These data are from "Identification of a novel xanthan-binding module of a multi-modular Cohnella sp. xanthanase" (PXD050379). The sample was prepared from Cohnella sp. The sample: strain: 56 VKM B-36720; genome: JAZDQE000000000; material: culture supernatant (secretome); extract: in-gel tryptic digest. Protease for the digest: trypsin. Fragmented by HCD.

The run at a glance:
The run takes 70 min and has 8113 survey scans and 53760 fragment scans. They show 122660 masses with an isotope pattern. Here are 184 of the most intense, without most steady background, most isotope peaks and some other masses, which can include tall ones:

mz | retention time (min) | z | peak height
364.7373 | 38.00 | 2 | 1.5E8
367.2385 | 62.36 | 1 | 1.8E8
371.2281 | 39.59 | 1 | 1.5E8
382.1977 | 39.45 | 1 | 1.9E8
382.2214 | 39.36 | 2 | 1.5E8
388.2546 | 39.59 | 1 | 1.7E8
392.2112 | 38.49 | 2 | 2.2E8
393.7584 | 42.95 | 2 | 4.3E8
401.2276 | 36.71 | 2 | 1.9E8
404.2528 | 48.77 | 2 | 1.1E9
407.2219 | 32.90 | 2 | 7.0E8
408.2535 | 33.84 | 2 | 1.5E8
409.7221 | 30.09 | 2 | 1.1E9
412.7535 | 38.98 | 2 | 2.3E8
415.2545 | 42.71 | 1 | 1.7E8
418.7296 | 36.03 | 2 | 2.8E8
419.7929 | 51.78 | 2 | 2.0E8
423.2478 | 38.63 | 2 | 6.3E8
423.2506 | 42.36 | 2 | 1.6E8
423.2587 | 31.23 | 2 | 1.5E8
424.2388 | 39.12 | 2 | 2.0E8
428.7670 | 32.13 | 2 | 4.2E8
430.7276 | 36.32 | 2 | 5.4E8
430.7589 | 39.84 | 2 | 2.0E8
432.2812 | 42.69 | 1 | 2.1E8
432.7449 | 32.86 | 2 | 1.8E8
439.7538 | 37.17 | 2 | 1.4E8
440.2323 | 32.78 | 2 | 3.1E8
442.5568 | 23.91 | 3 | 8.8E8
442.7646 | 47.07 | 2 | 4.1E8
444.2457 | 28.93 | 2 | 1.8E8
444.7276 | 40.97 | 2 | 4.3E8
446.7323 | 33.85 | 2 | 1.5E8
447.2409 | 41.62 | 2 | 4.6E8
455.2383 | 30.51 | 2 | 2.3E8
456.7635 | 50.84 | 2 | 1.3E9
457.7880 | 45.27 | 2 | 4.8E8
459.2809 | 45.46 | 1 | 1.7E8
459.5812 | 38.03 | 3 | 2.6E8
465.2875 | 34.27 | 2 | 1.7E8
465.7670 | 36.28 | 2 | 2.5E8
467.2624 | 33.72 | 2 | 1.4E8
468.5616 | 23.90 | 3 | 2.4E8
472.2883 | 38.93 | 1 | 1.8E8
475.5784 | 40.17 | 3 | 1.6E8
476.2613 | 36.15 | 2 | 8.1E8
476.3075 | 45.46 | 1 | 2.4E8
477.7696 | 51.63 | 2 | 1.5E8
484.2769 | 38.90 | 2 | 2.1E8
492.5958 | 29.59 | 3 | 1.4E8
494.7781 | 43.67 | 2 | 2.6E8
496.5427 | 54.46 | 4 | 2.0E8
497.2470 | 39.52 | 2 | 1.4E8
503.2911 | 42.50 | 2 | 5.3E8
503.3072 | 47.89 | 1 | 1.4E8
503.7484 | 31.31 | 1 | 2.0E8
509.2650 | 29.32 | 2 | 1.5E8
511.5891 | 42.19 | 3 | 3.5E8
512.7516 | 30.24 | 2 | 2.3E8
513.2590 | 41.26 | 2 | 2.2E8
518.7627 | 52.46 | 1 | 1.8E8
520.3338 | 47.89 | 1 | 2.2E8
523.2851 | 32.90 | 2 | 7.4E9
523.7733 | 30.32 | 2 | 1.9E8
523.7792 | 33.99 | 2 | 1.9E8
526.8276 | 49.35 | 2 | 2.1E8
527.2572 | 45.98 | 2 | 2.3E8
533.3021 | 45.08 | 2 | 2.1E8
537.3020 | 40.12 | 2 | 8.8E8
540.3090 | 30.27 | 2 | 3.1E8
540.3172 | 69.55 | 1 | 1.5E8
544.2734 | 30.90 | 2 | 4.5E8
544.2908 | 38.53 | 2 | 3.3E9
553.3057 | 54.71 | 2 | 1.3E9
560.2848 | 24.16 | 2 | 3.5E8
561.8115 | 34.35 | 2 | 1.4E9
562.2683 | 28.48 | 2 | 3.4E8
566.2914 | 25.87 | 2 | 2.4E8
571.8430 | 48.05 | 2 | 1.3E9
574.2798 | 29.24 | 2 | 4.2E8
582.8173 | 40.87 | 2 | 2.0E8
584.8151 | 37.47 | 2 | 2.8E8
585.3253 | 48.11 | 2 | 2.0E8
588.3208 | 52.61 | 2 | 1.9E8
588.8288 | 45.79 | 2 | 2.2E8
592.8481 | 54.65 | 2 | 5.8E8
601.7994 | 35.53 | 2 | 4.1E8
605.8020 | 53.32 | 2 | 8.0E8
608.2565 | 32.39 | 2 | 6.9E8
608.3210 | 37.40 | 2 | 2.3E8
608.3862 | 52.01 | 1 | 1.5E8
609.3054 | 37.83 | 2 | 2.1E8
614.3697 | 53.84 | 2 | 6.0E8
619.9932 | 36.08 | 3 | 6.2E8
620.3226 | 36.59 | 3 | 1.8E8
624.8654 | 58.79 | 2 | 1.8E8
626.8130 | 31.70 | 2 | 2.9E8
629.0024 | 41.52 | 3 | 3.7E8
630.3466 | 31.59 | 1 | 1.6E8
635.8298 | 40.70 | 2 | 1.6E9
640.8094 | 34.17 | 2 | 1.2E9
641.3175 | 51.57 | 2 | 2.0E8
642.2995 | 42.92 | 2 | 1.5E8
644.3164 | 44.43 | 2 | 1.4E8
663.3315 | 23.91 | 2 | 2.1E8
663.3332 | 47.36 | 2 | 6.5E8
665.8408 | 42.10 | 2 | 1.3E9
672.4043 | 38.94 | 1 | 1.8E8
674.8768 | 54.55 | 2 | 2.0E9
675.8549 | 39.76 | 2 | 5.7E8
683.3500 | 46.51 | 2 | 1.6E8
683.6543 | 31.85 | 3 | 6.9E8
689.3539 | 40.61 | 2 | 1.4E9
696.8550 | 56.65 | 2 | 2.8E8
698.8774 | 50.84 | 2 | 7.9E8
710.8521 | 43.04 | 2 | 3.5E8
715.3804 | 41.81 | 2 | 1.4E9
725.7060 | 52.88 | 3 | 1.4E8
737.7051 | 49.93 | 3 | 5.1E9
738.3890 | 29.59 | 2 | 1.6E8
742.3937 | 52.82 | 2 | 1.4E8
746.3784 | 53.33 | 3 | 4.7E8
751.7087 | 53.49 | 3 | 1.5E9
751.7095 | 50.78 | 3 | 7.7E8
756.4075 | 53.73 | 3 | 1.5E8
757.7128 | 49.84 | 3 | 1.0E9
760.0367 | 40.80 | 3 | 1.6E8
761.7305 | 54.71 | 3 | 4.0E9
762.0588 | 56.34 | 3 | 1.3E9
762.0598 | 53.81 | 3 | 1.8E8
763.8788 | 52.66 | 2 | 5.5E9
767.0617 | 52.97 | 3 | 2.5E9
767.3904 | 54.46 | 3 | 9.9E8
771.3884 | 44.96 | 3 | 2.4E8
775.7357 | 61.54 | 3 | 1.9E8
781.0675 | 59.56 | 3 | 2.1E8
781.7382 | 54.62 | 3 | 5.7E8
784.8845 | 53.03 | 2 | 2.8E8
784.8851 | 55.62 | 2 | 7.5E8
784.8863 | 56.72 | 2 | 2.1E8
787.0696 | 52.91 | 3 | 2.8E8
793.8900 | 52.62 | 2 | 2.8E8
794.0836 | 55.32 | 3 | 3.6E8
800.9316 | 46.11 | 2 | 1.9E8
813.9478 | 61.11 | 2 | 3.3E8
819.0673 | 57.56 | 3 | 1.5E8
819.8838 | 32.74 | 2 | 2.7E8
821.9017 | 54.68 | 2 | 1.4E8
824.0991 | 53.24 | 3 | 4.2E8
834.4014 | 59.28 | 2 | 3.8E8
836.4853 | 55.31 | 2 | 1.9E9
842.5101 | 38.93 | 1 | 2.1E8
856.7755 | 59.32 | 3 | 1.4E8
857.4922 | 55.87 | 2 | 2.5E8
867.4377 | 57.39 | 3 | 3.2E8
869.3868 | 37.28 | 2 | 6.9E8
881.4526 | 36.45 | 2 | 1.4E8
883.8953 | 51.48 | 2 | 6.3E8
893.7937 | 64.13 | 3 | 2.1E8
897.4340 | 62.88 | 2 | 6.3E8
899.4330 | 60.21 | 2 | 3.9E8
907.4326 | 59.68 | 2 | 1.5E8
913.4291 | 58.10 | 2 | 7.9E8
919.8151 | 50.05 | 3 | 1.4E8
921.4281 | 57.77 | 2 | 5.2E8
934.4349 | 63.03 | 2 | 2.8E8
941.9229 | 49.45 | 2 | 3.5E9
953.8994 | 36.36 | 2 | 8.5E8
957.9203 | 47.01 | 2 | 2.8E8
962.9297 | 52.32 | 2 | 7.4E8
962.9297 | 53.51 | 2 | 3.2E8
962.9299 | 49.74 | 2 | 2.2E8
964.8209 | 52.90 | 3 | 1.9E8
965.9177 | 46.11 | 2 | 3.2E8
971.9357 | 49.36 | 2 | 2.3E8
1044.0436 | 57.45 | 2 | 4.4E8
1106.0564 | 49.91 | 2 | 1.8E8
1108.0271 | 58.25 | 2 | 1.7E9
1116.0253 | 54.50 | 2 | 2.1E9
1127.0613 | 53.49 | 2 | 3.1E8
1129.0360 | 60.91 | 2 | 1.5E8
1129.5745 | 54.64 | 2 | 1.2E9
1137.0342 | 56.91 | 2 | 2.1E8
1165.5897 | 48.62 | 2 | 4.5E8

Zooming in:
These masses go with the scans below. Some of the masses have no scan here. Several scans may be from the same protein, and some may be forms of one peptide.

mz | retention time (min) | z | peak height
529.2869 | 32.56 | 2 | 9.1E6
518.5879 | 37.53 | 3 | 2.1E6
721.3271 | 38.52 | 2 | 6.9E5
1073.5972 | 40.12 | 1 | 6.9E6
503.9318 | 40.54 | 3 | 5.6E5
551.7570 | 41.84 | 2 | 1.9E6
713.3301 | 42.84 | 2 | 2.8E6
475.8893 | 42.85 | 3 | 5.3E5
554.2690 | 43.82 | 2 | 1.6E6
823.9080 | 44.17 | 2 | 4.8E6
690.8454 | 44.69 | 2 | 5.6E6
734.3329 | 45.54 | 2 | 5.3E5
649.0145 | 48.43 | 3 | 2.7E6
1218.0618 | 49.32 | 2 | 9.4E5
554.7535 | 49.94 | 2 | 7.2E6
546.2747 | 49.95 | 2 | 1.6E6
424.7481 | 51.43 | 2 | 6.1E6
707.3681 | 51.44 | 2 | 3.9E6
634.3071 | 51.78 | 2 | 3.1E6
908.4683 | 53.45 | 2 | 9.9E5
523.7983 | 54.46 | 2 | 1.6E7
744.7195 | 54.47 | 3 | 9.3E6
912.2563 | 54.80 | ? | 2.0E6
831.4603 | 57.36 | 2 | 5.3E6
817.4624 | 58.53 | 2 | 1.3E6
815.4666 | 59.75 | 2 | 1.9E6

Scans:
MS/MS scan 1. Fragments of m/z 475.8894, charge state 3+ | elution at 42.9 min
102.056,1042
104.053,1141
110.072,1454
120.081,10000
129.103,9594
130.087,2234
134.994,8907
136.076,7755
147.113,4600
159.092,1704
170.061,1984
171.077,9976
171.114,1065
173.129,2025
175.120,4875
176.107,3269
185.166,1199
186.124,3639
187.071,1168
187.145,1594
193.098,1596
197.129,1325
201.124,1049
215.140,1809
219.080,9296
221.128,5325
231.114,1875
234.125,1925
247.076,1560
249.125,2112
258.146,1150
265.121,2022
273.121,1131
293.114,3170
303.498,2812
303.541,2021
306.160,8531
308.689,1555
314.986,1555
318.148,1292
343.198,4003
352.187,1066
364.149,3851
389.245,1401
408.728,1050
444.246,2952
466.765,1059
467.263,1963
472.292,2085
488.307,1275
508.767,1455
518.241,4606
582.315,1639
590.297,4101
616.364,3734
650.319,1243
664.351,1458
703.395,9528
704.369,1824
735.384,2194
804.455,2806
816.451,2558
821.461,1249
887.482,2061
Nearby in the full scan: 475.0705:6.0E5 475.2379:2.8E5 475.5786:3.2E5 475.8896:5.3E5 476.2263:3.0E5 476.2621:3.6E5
Likeliest peptide: DMYEALGKPDMR, high, 99%
Fragment ions: 102.06 -> immonium E, 104.05 -> immonium M, 136.08 -> immonium Y, 175.12 -> y1, 219.08 -> a2, 247.08 -> b2, 306.16 -> y2, 352.19 -> y6(2+), 408.73 -> y7(2+), 444.25 -> y8(2+), 508.77 -> y9(2+), 518.24 -> y4, 590.30 -> y10(2+), 816.45 -> y7, 887.48 -> y8

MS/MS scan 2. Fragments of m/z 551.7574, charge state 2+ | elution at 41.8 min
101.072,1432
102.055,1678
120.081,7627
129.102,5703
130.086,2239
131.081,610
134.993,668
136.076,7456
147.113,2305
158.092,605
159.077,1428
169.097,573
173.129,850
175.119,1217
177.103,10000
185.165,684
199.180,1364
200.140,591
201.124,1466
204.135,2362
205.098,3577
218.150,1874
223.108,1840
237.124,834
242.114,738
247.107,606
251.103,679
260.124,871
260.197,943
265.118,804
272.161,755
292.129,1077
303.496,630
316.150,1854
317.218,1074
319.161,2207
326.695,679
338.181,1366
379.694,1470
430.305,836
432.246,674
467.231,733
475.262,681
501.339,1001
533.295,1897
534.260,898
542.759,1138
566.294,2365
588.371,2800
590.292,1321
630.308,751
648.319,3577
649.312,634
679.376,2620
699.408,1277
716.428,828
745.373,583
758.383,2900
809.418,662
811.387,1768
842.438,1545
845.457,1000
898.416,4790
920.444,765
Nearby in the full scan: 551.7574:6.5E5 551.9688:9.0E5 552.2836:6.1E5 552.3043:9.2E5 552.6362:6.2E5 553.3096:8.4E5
Likeliest peptide: GFSYDTIDGK, high, 99%
Fragment ions: 120.08 -> immonium F, 129.10 -> y1-H2O, 130.09 -> y1-NH3, 136.08 -> immonium Y, 147.11 -> y1, 177.10 -> a2, 204.14 -> y2, 205.10 -> b2, 223.11 -> int. SY-CO, 251.10 -> int. SY, 292.13 -> b3, 316.15 -> y6-NH3(2+), 319.16 -> y3, 432.25 -> y4, 533.30 -> y5, 630.31 -> y6-H2O, 648.32 -> y6, 811.39 -> y7, 898.42 -> y8

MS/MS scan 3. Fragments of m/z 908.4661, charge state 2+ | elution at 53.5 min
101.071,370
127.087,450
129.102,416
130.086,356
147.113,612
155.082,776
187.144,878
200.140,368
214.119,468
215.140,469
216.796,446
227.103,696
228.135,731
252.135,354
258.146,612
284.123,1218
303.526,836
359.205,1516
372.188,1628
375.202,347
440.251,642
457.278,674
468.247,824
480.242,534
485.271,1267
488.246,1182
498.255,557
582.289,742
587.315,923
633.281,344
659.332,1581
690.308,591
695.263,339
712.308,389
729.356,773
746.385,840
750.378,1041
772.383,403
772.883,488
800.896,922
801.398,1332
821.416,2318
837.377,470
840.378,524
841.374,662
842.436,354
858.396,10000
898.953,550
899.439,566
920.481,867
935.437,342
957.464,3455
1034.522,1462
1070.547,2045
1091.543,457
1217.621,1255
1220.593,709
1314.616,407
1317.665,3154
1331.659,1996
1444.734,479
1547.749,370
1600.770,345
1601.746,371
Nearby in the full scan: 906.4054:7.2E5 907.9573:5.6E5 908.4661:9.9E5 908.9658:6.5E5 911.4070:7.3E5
Likeliest peptide: TGVNINFIVPAGNENEK, high, 99%
Fragment ions: 129.10 -> y1-H2O, 130.09 -> y1-NH3, 147.11 -> y1, 200.14 -> int. NI-CO, 214.12 -> int. VN, 228.14 -> int. NI, 258.15 -> b3, 372.19 -> b4, 375.20 -> int. INF, 457.28 -> a5, 468.25 -> b5-NH3, 485.27 -> b5, 582.29 -> b6-NH3, 633.28 -> y5, 690.31 -> y6, 729.36 -> b7-NH3, 746.39 -> b7, 840.38 -> y8-H2O, 841.37 -> y8-NH3, 842.44 -> b8-NH3, 858.40 -> y8, 957.46 -> y9, 1070.55 -> y10, 1217.62 -> y11, 1331.66 -> y12, 1444.73 -> y13

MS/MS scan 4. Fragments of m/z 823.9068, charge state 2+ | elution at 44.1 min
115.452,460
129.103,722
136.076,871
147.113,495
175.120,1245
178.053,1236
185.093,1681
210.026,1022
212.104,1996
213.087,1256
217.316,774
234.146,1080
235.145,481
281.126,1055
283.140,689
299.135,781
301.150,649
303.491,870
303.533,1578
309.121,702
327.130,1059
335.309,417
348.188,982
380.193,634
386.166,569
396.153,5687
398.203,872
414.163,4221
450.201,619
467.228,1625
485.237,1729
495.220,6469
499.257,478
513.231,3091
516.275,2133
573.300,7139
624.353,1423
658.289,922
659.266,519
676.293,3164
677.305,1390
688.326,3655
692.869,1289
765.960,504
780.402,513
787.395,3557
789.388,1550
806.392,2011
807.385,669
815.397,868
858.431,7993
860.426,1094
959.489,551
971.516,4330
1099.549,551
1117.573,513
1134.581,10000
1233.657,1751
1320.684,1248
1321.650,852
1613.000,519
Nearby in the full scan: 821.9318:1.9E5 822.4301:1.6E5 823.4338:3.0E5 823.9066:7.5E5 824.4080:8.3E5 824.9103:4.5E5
Likeliest peptide: no peptide assigned

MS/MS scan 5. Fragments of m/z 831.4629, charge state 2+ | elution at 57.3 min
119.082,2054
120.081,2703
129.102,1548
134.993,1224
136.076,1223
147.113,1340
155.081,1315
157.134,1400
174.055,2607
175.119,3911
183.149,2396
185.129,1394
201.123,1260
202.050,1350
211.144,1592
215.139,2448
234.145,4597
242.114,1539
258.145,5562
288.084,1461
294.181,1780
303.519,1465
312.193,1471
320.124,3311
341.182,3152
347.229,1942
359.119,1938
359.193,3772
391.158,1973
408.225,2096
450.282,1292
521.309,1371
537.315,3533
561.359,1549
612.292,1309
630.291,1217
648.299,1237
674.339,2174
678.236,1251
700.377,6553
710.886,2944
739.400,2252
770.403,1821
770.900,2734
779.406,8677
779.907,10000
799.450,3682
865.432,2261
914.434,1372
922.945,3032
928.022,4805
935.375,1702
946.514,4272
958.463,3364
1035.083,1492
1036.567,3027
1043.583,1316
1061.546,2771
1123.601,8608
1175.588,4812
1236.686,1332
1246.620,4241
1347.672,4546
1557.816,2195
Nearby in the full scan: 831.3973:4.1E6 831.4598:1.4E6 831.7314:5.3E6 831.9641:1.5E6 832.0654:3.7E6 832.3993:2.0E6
Likeliest peptide: LAGPSISGW[Dioxidation]TVTLISK, fairly high, 85%; alternatively something unlisted, very low, 15%
Fragment ions: 129.10 -> y1-H2O, 147.11 -> y1, 157.13 -> a2, 185.13 -> b2, 234.15 -> y2, 347.23 -> y3, 408.23 -> b5-H2O, 521.31 -> b6-H2O, 561.36 -> y5, 710.89 -> y13(2+), 739.40 -> y14(2+), 1036.57 -> y9, 1123.60 -> y10, 1236.69 -> y11

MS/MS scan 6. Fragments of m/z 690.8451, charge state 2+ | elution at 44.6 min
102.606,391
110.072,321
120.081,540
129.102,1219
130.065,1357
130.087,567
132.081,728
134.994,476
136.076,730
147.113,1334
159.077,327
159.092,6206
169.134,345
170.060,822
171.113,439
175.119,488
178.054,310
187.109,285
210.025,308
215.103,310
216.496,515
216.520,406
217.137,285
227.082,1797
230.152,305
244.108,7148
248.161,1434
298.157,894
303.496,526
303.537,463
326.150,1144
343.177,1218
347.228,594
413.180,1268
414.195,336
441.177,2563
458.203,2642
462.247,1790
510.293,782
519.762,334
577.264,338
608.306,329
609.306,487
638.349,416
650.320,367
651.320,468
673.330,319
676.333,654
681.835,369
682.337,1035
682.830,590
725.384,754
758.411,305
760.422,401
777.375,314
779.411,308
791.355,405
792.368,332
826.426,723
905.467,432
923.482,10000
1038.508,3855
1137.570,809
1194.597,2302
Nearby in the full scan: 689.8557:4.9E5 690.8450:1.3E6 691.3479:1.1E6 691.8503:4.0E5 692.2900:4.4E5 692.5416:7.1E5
Likeliest peptide: WGVDPTSQYVTK, high, 99%
Fragment ions: 129.10 -> y1-H2O, 130.09 -> y1-NH3, 136.08 -> immonium Y, 147.11 -> y1, 159.09 -> immonium W, 187.11 -> int. VD-CO, 215.10 -> int. VD, 230.15 -> y2-H2O, 244.11 -> b2, 248.16 -> y2, 343.18 -> b3, 347.23 -> y3, 414.20 -> int. PTSQ, 458.20 -> b4, 462.25 -> y8(2+), 510.29 -> y4, 519.76 -> y9(2+), 577.26 -> int. PTSQY, 638.35 -> y5, 676.33 -> int. PTSQYV, 681.84 -> p-H2O(2+), 682.34 -> p-NH3(2+), 725.38 -> y6, 826.43 -> y7, 905.47 -> y8-H2O, 923.48 -> y8, 1038.51 -> y9, 1137.57 -> y10, 1194.60 -> y11

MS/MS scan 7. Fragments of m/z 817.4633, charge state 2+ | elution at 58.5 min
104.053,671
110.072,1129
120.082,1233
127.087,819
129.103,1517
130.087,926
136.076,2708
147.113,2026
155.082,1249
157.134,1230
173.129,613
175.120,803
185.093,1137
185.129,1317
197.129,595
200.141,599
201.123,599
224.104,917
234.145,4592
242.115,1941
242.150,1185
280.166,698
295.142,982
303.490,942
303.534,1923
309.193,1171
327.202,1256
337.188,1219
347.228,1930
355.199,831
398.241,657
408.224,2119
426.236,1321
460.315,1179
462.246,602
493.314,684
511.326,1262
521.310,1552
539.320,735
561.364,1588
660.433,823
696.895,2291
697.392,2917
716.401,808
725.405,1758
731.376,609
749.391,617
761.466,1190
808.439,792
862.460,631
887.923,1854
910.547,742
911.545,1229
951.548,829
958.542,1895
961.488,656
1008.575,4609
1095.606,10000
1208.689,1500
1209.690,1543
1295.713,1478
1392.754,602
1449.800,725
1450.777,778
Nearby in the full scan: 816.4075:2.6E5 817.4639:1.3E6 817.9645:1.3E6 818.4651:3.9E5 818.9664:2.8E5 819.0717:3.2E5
Relative to scan 5, this peptide measures about 28.00 Da lighter. The peaks in common include that scan's b2, y1, y2, y3 and y5. Shifted by that mass, divided by the ion's charge: that scan's y9 to 1008.58, y10 to 1095.61, y11 to 1208.69, y13(2+) to 696.90, y14(2+) to 725.41.
Likeliest peptide: LAGPSISGW[Trp->Kynurenin]TVTLISK, fairly high, 90%
Fragment ions: 127.09 -> int. GP-CO, 129.10 -> y1-H2O, 130.09 -> y1-NH3, 147.11 -> y1, 155.08 -> int. GP, 157.13 -> a2, 173.13 -> int. SI-CO, 185.09 -> int. PS, 185.13 -> b2, 201.12 -> int. SI, 224.10 -> int. GPS-H2O, 234.15 -> y2, 242.12 -> int. GPS, 242.15 -> b3, 347.23 -> y3, 355.20 -> int. GPSI, 398.24 -> a5, 408.22 -> b5-H2O, 426.24 -> b5, 460.32 -> y4, 511.33 -> a6, 521.31 -> b6-H2O, 539.32 -> b6, 561.36 -> y5, 660.43 -> y6, 696.90 -> y13(2+), 697.39 -> y13(2+) M+1, 716.40 -> y14-H2O(2+), 725.41 -> y14(2+), 951.55 -> y8, 1008.58 -> y9, 1095.61 -> y10, 1208.69 -> y11, 1209.69 -> y11 M+1, 1295.71 -> y12, 1449.80 -> y14

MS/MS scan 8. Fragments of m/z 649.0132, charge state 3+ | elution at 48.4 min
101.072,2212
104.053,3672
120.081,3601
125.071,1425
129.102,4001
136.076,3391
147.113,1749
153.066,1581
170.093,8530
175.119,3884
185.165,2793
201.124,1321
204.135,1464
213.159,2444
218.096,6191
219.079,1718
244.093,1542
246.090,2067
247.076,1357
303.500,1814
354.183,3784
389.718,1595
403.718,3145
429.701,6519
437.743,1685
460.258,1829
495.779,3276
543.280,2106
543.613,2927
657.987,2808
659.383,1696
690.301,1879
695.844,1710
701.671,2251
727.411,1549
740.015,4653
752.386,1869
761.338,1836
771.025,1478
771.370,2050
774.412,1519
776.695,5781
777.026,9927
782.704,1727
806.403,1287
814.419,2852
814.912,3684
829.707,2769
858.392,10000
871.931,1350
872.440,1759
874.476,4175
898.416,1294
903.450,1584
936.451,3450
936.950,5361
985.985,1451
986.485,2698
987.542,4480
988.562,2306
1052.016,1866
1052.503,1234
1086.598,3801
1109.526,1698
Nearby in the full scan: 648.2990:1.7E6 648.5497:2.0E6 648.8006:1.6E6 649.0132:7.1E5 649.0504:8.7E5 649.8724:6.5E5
Likeliest peptide: KTGVNINFIVPAGNENEK selected as M+1, fairly high, 90%
Fragment ions: 120.08 -> immonium F, 129.10 -> y1-H2O, 147.11 -> y1, 429.70 -> y8(2+), 437.74 -> b8(2+), 690.30 -> y6, 727.41 -> b7, 761.34 -> y7, 858.39 -> y8, 874.48 -> b8

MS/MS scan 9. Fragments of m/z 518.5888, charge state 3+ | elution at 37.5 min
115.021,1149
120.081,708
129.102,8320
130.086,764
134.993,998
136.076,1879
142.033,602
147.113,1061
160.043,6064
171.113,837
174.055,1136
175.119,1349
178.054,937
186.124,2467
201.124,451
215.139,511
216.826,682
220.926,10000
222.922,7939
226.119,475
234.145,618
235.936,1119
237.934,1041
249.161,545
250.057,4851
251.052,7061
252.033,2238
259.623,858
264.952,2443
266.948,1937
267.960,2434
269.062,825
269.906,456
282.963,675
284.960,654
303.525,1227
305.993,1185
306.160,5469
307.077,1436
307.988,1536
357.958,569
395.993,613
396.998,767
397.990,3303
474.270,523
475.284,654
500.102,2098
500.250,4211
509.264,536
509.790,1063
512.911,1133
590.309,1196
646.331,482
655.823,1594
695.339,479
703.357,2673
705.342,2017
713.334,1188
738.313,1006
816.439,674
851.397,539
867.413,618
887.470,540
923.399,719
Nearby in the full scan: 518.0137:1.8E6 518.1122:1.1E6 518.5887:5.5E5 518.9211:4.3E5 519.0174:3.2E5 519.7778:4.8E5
Compared with scan 1, this peptide measures about 128.10 Da heavier. Recurring here: that scan's y1, y2, y7 and y8. Shifted by that mass: that scan's y4 to 646.33 (y5 here).
Likeliest peptide: KDMYEALGKPDMR, high, 99%
Fragment ions: 136.08 -> immonium Y, 175.12 -> y1, 226.12 -> b2-H2O, 259.62 -> y4(2+), 306.16 -> y2, 500.25 -> y9-NH3(2+), 512.91 -> p-NH3(3+), 646.33 -> y5, 655.82 -> y11(2+), 703.36 -> y6, 713.33 -> y12(2+), 738.31 -> b6, 816.44 -> y7, 851.40 -> b7, 887.47 -> y8

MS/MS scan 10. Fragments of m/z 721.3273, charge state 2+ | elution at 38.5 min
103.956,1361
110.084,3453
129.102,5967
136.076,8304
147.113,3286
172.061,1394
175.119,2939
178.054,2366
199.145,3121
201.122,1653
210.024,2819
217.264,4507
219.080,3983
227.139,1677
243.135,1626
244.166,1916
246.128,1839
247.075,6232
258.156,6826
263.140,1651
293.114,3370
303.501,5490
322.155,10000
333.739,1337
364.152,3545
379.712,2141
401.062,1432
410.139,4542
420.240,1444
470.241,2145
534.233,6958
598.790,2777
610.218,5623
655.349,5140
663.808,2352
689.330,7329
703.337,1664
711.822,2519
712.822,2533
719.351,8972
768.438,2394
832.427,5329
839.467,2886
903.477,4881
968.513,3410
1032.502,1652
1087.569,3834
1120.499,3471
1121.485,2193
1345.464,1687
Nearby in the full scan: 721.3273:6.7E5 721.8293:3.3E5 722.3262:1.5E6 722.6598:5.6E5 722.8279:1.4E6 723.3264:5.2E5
Relative to scan 1, the neutral mass is about 15.99 Da heavier. Recurring here: scan 1's b2 and y1. Moved by the same mass: scan 1's y2 to 322.16, y4 to 534.23, y7 to 832.43, y8 to 903.48.
Likeliest peptide: DMYEALGKPDM[Oxidation]R, high, 99%
Fragment ions: 136.08 -> immonium Y, 175.12 -> y1, 219.08 -> a2, 247.08 -> b2, 258.16 -> y2-CH4SO, 293.11 -> int. YE, 322.16 -> y2, 364.15 -> int. YEA, 410.14 -> b3, 534.23 -> y4, 610.22 -> b5, 655.35 -> y6-CH4SO, 663.81 -> y11(2+), 689.33 -> p-CH4SO(2+), 719.35 -> y6, 768.44 -> y7-CH4SO, 832.43 -> y7, 903.48 -> y8, 968.51 -> y9-CH4SO, 1120.50 -> b10

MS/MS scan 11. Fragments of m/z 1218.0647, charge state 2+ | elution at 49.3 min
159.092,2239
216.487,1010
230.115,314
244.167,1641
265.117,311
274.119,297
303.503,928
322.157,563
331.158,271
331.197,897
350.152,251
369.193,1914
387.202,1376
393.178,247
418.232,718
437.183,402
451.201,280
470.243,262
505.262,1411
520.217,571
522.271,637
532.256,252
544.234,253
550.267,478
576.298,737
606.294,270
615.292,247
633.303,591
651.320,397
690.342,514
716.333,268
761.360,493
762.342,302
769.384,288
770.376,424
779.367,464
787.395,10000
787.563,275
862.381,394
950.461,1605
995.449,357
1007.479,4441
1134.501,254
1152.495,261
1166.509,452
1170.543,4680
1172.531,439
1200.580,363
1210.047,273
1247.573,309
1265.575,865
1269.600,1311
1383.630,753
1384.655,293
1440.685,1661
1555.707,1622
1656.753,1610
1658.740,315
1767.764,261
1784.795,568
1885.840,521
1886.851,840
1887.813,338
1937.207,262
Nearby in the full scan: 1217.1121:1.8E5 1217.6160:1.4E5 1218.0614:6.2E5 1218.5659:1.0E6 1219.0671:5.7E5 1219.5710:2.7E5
Likeliest peptide: none found

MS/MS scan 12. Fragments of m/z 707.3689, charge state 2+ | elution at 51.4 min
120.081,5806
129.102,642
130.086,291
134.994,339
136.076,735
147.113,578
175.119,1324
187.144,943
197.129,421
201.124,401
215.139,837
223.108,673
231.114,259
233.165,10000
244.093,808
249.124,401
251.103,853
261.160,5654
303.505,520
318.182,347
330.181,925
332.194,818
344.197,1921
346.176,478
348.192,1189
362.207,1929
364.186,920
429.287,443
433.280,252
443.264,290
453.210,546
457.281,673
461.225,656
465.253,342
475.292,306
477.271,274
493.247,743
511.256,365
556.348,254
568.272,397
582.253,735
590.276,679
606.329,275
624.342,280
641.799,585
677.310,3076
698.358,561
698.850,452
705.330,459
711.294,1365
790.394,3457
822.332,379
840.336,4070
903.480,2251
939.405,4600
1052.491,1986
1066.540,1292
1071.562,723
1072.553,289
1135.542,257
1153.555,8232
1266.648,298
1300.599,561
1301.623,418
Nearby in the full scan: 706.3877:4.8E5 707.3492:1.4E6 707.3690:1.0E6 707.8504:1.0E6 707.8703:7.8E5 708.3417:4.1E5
Likeliest peptide: FLSYLISEEGQK, high, 99%
Fragment ions: 120.08 -> immonium F, 129.10 -> y1-H2O, 130.09 -> y1-NH3, 136.08 -> immonium Y, 147.11 -> y1, 201.12 -> int. LS, 223.11 -> int. SY-CO, 233.17 -> a2, 251.10 -> int. SY, 261.16 -> b2, 330.18 -> b3-H2O, 332.19 -> y3, 346.18 -> int. LSY-H2O, 348.19 -> b3, 364.19 -> int. LSY, 477.27 -> int. LSYL, 493.25 -> b4-H2O, 511.26 -> b4, 590.28 -> y5, 606.33 -> b5-H2O, 624.34 -> b5, 677.31 -> y6, 698.36 -> p-H2O(2+), 698.85 -> p-NH3(2+), 790.39 -> y7, 903.48 -> y8, 1066.54 -> y9, 1266.65 -> y11

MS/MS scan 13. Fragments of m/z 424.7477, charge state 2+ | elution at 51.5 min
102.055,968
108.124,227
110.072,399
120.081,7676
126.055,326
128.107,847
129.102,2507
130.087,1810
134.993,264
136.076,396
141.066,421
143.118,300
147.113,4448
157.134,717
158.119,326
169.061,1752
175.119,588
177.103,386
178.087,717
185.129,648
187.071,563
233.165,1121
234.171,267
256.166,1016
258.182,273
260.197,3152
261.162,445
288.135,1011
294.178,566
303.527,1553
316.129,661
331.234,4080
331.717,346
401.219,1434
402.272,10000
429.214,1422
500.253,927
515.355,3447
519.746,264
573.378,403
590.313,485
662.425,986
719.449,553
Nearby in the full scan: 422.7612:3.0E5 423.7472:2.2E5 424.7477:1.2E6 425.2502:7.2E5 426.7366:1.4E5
Likeliest peptide: EGFIAALK, low, 50%; alternatively EGFLAALK, low, 50%
Fragment ions (best match): 102.06 -> a1, 120.08 -> immonium F, 129.10 -> y1-H2O, 130.09 -> y1-NH3, 147.11 -> y1, 157.13 -> int. IA-CO, 169.06 -> b2-H2O, 185.13 -> int. IA, 187.07 -> b2, 233.17 -> int. FI-CO, 256.17 -> int. IAA, 258.18 -> y5(2+), 260.20 -> y2, 261.16 -> int. FI, 316.13 -> b3-H2O, 331.23 -> y3, 331.72 -> y6(2+), 402.27 -> y4, 429.21 -> b4-H2O, 500.25 -> b5-H2O, 515.36 -> y5, 662.43 -> y6, 719.45 -> y7

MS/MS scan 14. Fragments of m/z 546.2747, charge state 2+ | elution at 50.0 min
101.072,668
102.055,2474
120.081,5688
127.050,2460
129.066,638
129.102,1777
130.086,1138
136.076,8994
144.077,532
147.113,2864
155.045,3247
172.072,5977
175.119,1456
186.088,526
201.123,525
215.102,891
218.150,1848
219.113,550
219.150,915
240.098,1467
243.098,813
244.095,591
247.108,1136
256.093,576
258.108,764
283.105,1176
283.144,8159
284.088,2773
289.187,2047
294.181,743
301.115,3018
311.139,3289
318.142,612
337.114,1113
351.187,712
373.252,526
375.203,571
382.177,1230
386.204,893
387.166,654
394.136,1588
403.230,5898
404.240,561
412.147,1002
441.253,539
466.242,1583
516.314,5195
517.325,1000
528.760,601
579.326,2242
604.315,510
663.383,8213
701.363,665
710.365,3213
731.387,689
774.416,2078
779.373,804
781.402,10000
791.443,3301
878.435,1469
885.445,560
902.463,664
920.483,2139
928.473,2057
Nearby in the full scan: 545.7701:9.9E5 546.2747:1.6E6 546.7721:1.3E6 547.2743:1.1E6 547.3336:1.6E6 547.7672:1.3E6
Likeliest peptide: YFAMIYQR, fairly high, 90%; alternatively YFAMLYQR, very low, 5%
Fragment ions (best match): 101.07 -> immonium Q, 120.08 -> immonium F, 136.08 -> immonium Y, 175.12 -> y1, 283.14 -> a2, 311.14 -> b2, 382.18 -> b3, 466.24 -> y3, 579.33 -> y4, 710.37 -> y5, 781.40 -> y6, 928.47 -> y7

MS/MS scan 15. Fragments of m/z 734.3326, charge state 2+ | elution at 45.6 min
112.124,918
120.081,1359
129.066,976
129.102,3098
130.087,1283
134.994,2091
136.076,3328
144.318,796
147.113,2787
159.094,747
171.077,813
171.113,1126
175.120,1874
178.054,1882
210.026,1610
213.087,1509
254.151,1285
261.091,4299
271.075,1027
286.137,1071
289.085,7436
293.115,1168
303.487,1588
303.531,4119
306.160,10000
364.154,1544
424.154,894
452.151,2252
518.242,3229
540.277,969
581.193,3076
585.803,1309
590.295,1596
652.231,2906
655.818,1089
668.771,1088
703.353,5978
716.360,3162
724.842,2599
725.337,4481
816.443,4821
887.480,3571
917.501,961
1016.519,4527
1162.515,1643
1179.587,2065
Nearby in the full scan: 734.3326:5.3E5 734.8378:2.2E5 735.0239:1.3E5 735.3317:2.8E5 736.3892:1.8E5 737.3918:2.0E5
Compared with scan 1, the neutral mass is about 42.00 Da heavier. Recurring here: scan 1's y1, y2, y4, y7, y8 and y10(2+). Moved by the same mass: scan 1's b2 to 289.09.
Likeliest peptide: [Delta:H(2)C(2)]-DM[Oxidation]YEALGKPDMR, medium, 80%; alternatively something unlisted, very low, 20%
Fragment ions: 136.08 -> immonium Y, 171.11 -> int. LG, 175.12 -> y1, 213.09 -> int. PD, 261.09 -> a2, 271.08 -> b2-H2O, 289.09 -> b2, 293.12 -> int. YE, 306.16 -> y2, 364.15 -> int. YEA, 424.15 -> a3, 452.15 -> b3, 518.24 -> y4, 581.19 -> b4, 590.30 -> y10(2+), 652.23 -> b5, 703.35 -> y6, 725.34 -> p-H2O(2+), 816.44 -> y7, 887.48 -> y8, 1016.52 -> y9, 1162.52 -> b10, 1179.59 -> y10

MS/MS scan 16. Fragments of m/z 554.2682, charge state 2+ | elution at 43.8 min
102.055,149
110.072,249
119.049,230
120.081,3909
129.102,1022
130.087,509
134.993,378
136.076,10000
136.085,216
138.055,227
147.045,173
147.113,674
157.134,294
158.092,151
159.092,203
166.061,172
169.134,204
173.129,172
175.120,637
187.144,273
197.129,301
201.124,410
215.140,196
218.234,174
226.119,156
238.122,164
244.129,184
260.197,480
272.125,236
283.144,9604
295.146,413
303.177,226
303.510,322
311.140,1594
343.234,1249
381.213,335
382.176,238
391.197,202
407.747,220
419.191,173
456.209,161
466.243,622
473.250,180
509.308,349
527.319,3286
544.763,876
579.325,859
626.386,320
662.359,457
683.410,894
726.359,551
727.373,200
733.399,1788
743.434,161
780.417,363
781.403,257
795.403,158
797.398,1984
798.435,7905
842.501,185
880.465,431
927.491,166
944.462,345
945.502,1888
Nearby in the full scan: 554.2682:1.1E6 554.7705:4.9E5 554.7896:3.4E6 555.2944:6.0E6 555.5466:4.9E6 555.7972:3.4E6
Against scan 14, the neutral mass is about 15.99 Da heavier. The peaks in common include that scan's b2, b3, y1, y3 and y4. Moved by the same mass: that scan's y5 to 726.36, y6 to 797.40, y7 to 944.46.
Likeliest peptide: YFAM[Oxidation]IYQR, fairly high, 90%; alternatively YFAM[Oxidation]LYQR, very low, 5%
Fragment ions (best match): 120.08 -> immonium F, 136.08 -> immonium Y, 158.09 -> y1-NH3, 175.12 -> y1, 283.14 -> a2, 303.18 -> y2, 311.14 -> b2, 382.18 -> b3, 466.24 -> y3, 579.33 -> y4, 662.36 -> y5-CH4SO, 726.36 -> y5, 733.40 -> y6-CH4SO, 797.40 -> y6, 880.47 -> y7-CH4SO, 944.46 -> y7

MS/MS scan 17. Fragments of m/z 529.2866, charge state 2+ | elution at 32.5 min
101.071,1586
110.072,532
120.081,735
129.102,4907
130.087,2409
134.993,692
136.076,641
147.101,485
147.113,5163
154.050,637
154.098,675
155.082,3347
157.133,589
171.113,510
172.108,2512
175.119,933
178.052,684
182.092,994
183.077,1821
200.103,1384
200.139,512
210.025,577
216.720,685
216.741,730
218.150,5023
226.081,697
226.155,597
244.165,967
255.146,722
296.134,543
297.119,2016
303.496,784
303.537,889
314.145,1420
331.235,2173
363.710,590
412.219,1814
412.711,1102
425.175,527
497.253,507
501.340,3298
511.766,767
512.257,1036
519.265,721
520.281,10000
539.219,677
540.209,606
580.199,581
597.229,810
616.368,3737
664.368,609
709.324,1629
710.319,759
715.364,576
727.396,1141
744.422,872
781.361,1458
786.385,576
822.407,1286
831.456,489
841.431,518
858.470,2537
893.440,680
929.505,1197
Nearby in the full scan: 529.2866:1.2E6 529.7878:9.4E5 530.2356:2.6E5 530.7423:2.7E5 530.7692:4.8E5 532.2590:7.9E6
Likeliest peptide: QANQDGLLAK, high, 99%
Fragment ions: 101.07 -> a1, 129.10 -> y1-H2O, 130.09 -> y1-NH3, 147.11 -> y1, 171.11 -> int. GL, 172.11 -> a2, 182.09 -> b2-H2O, 183.08 -> b2-NH3, 200.10 -> b2, 200.14 -> y2-H2O, 218.15 -> y2, 296.13 -> b3-H2O, 297.12 -> b3-NH3, 314.15 -> b3, 331.24 -> y3, 363.71 -> y7-H2O(2+), 425.18 -> b4-NH3, 501.34 -> y5, 520.28 -> p-H2O(2+), 539.22 -> b5-H2O, 540.21 -> b5-NH3, 597.23 -> b6-NH3, 616.37 -> y6, 709.32 -> b7-H2O, 727.40 -> y7-NH3, 744.42 -> y7, 822.41 -> b8-H2O, 858.47 -> y8, 893.44 -> b9-H2O, 929.51 -> y9

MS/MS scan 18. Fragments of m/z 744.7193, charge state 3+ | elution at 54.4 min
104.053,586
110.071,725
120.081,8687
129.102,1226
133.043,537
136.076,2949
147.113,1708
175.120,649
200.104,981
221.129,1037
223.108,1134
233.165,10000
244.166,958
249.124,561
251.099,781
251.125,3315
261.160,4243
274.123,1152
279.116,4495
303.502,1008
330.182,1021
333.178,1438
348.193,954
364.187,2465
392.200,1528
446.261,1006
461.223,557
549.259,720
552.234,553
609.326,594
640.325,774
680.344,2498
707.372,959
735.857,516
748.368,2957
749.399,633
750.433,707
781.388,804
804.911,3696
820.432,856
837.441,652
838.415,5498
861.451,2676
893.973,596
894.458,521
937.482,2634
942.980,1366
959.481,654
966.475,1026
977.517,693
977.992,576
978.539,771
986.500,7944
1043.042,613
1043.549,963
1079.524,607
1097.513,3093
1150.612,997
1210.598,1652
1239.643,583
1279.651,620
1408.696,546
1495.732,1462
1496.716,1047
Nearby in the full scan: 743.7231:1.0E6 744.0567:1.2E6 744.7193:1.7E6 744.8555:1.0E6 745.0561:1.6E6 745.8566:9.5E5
Against scan 12, the neutral mass is about 818.41 Da heavier. The peaks in common include that scan's b2, b3 and y1. Shifted by that mass: that scan's y3 to 1150.61 (y10 here), y5 to 1408.70 (y12 here), y6 to 1495.73 (y13 here).
Likeliest peptide: FLSYLISEEGQKDLYLGEK, high, 99%
Fragment ions: 120.08 -> immonium F, 129.10 -> y1-H2O, 136.08 -> immonium Y, 147.11 -> y1, 233.17 -> a2, 261.16 -> b2, 330.18 -> b3-H2O, 333.18 -> y3, 348.19 -> b3, 364.19 -> int. LSY, 446.26 -> y4, 609.33 -> y5, 640.33 -> y11(2+), 748.37 -> y13(2+), 804.91 -> y14(2+), 837.44 -> y7, 861.45 -> y15(2+), 942.98 -> y16(2+), 977.99 -> y17-NH3(2+), 986.50 -> y17(2+), 1043.04 -> y18(2+), 1043.55 -> y18(2+) M+1, 1150.61 -> y10, 1279.65 -> y11, 1408.70 -> y12, 1495.73 -> y13

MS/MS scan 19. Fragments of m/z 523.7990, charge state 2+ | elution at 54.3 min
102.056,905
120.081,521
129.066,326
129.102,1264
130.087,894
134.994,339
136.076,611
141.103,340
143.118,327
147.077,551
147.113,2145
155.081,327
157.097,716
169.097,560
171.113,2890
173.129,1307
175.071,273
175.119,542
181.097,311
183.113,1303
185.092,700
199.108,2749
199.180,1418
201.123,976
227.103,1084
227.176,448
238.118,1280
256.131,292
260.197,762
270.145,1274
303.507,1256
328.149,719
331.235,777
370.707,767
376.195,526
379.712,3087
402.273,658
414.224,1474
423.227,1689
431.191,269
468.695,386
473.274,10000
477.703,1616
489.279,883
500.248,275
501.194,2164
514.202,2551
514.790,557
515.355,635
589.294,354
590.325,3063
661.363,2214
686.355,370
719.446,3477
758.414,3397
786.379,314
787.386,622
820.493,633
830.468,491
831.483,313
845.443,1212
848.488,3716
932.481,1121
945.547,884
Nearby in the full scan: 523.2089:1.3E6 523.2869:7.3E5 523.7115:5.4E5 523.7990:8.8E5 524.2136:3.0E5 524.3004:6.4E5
Likeliest peptide: TPEGFLAALK, high, 99%
Fragment ions: 102.06 -> immonium E, 120.08 -> immonium F, 129.10 -> y1-H2O, 130.09 -> y1-NH3, 147.11 -> y1, 171.11 -> a2, 181.10 -> b2-H2O, 199.11 -> b2, 227.10 -> int. PE, 260.20 -> y2, 328.15 -> b3, 331.24 -> y3, 402.27 -> y4, 431.19 -> int. PEGF, 473.27 -> y9(2+), 514.79 -> p-H2O(2+), 515.36 -> y5, 719.45 -> y7, 848.49 -> y8, 945.55 -> y9
Likely interfering peptide: LSSPATLNSR (2+), giving 175.12 -> y1, 201.12 -> b2, 376.20 -> y3, 489.28 -> y4, 590.33 -> y5, 661.36 -> y6, 758.41 -> y7, 845.44 -> y8, 932.48 -> y9

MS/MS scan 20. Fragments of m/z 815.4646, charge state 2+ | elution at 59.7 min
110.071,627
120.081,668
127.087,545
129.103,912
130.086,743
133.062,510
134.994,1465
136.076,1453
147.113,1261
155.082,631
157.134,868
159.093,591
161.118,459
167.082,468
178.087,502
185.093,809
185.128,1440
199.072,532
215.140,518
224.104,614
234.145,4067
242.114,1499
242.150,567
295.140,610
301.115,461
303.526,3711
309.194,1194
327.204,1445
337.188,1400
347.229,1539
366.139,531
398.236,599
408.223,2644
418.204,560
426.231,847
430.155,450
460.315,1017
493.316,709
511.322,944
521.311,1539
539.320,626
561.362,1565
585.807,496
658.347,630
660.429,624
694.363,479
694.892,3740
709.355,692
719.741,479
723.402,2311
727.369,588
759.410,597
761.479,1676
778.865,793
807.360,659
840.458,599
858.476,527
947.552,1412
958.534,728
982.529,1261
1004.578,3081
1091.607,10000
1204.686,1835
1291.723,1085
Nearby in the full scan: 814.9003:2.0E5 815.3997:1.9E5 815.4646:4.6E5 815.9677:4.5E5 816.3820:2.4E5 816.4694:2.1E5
Relative to scan 7, the neutral mass is about 4.00 Da lighter. The peaks in common include scan 7's b5, b6, y1, y2, y3, y4, y5 and y6. Shifted by that mass: that scan's y8 to 947.55, y9 to 1004.58, y10 to 1091.61, y11 to 1204.69, y12 to 1291.72.
Likeliest peptide: LAGPSISGWTVTLISK, high, 99%
Fragment ions: 127.09 -> int. GP-CO, 129.10 -> y1-H2O, 130.09 -> y1-NH3, 147.11 -> y1, 155.08 -> int. GP, 157.13 -> a2, 159.09 -> immonium W, 167.08 -> int. PS-H2O, 185.09 -> int. PS, 185.13 -> b2, 215.14 -> int. TL, 224.10 -> int. GPS-H2O, 234.15 -> y2, 242.11 -> int. GPS, 242.15 -> b3, 347.23 -> y3, 398.24 -> a5, 408.22 -> b5-H2O, 426.23 -> b5, 460.32 -> y4, 511.32 -> a6, 521.31 -> b6-H2O, 539.32 -> b6, 561.36 -> y5, 660.43 -> y6, 694.89 -> y13(2+), 723.40 -> y14(2+), 761.48 -> y7, 947.55 -> y8, 1004.58 -> y9, 1091.61 -> y10, 1204.69 -> y11, 1291.72 -> y12

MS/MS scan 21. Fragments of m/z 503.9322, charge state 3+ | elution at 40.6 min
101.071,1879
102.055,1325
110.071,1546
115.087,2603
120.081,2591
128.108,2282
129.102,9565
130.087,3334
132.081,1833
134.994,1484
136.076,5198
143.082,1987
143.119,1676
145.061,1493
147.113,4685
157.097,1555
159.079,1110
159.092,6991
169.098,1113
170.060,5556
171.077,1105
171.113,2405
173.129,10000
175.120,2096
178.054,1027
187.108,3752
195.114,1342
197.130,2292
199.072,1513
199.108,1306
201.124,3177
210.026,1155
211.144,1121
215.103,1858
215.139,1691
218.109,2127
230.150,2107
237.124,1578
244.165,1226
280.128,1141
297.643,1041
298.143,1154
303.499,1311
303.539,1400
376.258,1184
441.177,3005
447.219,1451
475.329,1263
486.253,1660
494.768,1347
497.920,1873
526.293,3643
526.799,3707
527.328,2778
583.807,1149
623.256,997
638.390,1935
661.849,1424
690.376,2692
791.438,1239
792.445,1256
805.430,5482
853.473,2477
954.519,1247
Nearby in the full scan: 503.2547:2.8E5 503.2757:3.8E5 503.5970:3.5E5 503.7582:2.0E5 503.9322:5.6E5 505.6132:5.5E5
Likeliest peptide: WGVDPTSQYVTKK selected as M+1, high, 99%
Fragment ions: 101.07 -> immonium Q, 129.10 -> y1-H2O, 130.09 -> y1-NH3, 136.08 -> immonium Y, 147.11 -> y1, 159.09 -> immonium W, 376.26 -> y3, 475.33 -> y4, 497.92 -> p-NH3(3+), 526.29 -> y9(2+), 526.80 -> y9(2+) M+1, 583.81 -> y10(2+), 638.39 -> y5, 661.85 -> y12(2+), 853.47 -> y7, 954.52 -> y8

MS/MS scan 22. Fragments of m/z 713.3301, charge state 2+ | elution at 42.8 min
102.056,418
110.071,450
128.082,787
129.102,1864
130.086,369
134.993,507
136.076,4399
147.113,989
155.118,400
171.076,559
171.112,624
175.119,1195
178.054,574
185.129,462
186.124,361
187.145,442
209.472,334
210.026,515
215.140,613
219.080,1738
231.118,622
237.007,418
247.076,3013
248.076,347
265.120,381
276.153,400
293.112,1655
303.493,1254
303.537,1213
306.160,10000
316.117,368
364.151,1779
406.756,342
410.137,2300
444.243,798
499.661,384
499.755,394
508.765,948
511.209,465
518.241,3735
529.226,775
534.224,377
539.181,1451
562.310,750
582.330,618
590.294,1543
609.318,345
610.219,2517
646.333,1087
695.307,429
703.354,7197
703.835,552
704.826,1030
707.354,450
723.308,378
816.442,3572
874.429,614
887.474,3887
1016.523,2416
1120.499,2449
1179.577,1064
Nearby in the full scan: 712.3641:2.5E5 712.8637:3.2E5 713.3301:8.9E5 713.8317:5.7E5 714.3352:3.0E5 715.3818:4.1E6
Same neutral mass as scan 1, in a different charge state and at about the same time. The peaks in common include scan 1's y1, y2, y4, y7, y8, y8(2+), y9(2+) and y10(2+).
Likeliest peptide: DMYEALGKPDMR, high, 99%
Fragment ions: 102.06 -> immonium E, 136.08 -> immonium Y, 171.11 -> int. LG, 175.12 -> y1, 185.13 -> int. AL, 186.12 -> int. GK, 219.08 -> a2, 247.08 -> b2, 265.12 -> int. YE-CO, 293.11 -> int. YE, 306.16 -> y2, 364.15 -> int. YEA, 410.14 -> b3, 444.24 -> y8(2+), 499.76 -> y9-H2O(2+), 508.77 -> y9(2+), 518.24 -> y4, 539.18 -> b4, 590.29 -> y10(2+), 610.22 -> b5, 646.33 -> y5, 695.31 -> a6, 703.35 -> y6, 723.31 -> b6, 816.44 -> y7, 887.47 -> y8, 1016.52 -> y9, 1120.50 -> b10, 1179.58 -> y10

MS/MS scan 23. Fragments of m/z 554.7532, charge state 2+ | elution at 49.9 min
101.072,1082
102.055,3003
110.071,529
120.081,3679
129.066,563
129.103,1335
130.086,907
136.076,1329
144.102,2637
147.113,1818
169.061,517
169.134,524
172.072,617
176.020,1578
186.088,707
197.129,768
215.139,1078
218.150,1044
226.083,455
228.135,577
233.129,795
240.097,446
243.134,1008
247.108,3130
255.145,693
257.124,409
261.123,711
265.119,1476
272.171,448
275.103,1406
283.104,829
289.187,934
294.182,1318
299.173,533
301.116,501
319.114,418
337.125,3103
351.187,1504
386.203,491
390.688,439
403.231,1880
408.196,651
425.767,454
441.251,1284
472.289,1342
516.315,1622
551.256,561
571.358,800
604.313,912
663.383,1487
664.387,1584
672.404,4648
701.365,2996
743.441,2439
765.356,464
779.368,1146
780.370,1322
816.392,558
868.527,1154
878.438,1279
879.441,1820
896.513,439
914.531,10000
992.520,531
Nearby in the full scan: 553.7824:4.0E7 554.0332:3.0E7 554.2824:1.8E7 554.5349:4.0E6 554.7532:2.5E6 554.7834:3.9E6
Likeliest peptide: EYDPYFFK, high, 98%
Fragment ions: 102.06 -> a1, 120.08 -> immonium F, 129.10 -> y1-H2O, 130.09 -> y1-NH3, 136.08 -> immonium Y, 147.11 -> y1, 265.12 -> a2, 275.10 -> b2-H2O, 294.18 -> y2, 351.19 -> y5(2+), 408.20 -> int. PYF, 441.25 -> y3, 604.31 -> y4, 701.37 -> y5, 816.39 -> y6
Likely interfering peptide: LGEHNIDVLEGNEQFINAAK (4+), giving 218.15 -> y2, 289.19 -> y3, 403.23 -> y4, 516.32 -> y5, 551.26 -> b5, 663.38 -> y6, 779.37 -> b7, 878.44 -> b8

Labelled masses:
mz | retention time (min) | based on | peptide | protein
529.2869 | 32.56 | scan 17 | QANQDGLLAK | Extracellular solute-binding protein (A0ABT6TDU5)
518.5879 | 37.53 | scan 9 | KDMYEALGKPDMR | Extracellular solute-binding protein (A0ABT6TDU5)
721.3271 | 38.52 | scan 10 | DMYEALGKPDM[Oxidation]R | Extracellular solute-binding protein (A0ABT6TDU5)
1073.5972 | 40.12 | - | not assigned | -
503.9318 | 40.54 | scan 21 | WGVDPTSQYVTKK selected as M+1 | Extracellular solute-binding protein (A0ABT6TDU5)
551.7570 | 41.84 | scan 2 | GFSYDTIDGK | Extracellular solute-binding protein (A0ABT6TDU5)
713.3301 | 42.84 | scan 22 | DMYEALGKPDMR | Extracellular solute-binding protein (A0ABT6TDU5)
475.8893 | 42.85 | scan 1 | DMYEALGKPDMR | Extracellular solute-binding protein (A0ABT6TDU5)
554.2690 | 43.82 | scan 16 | YFAM[Oxidation]IYQR | Extracellular solute-binding protein (A0ABT6TDU5)
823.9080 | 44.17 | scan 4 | not assigned | -
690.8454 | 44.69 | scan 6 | WGVDPTSQYVTK | Extracellular solute-binding protein (A0ABT6TDU5)
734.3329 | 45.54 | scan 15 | [Delta:H(2)C(2)]-DM[Oxidation]YEALGKPDMR (uncertain) | Extracellular solute-binding protein (A0ABT6TDU5), if the peptide is right
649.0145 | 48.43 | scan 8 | KTGVNINFIVPAGNENEK selected as M+1 | Extracellular solute-binding protein (A0ABT6TDU5)
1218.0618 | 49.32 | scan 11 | not assigned | -
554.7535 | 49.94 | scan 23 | EYDPYFFK | Extracellular solute-binding protein (A0ABT6TDU5)
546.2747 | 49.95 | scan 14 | YFAMIYQR | Extracellular solute-binding protein (A0ABT6TDU5)
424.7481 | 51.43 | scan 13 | EGFIAALK (I or L uncertain) | Extracellular solute-binding protein (A0ABT6TDU5)
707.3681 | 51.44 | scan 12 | FLSYLISEEGQK | Extracellular solute-binding protein (A0ABT6TDU5)
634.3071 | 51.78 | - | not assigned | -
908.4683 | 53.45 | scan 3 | TGVNINFIVPAGNENEK | Extracellular solute-binding protein (A0ABT6TDU5)
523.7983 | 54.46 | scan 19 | TPEGFLAALK | Extracellular solute-binding protein (A0ABT6TDU5)
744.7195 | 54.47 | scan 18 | FLSYLISEEGQKDLYLGEK | Extracellular solute-binding protein (A0ABT6TDU5)
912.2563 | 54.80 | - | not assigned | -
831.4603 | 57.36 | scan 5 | LAGPSISGW[Dioxidation]TVTLISK | Extracellular solute-binding protein (A0ABT6TDU5)
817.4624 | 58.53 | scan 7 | LAGPSISGW[Trp->Kynurenin]TVTLISK | Extracellular solute-binding protein (A0ABT6TDU5)
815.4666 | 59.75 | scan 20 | LAGPSISGWTVTLISK | Extracellular solute-binding protein (A0ABT6TDU5)

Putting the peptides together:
- Scans 1, 2, 3, 5, 6, 7, 8, 9, 10, 12, 13, 14, 16, 17, 18, 19, 20, 21, 22 and 23: 15 peptides of Extracellular solute-binding protein (KB449_06045, A0ABT6TDU5, Cohnella hashimotonis). These scans cover residues 97-126, 167-174, 221-243, 312-321, 340-347, 382-397 and 408-436 of its 578 residues. Scan 15 may belong here too.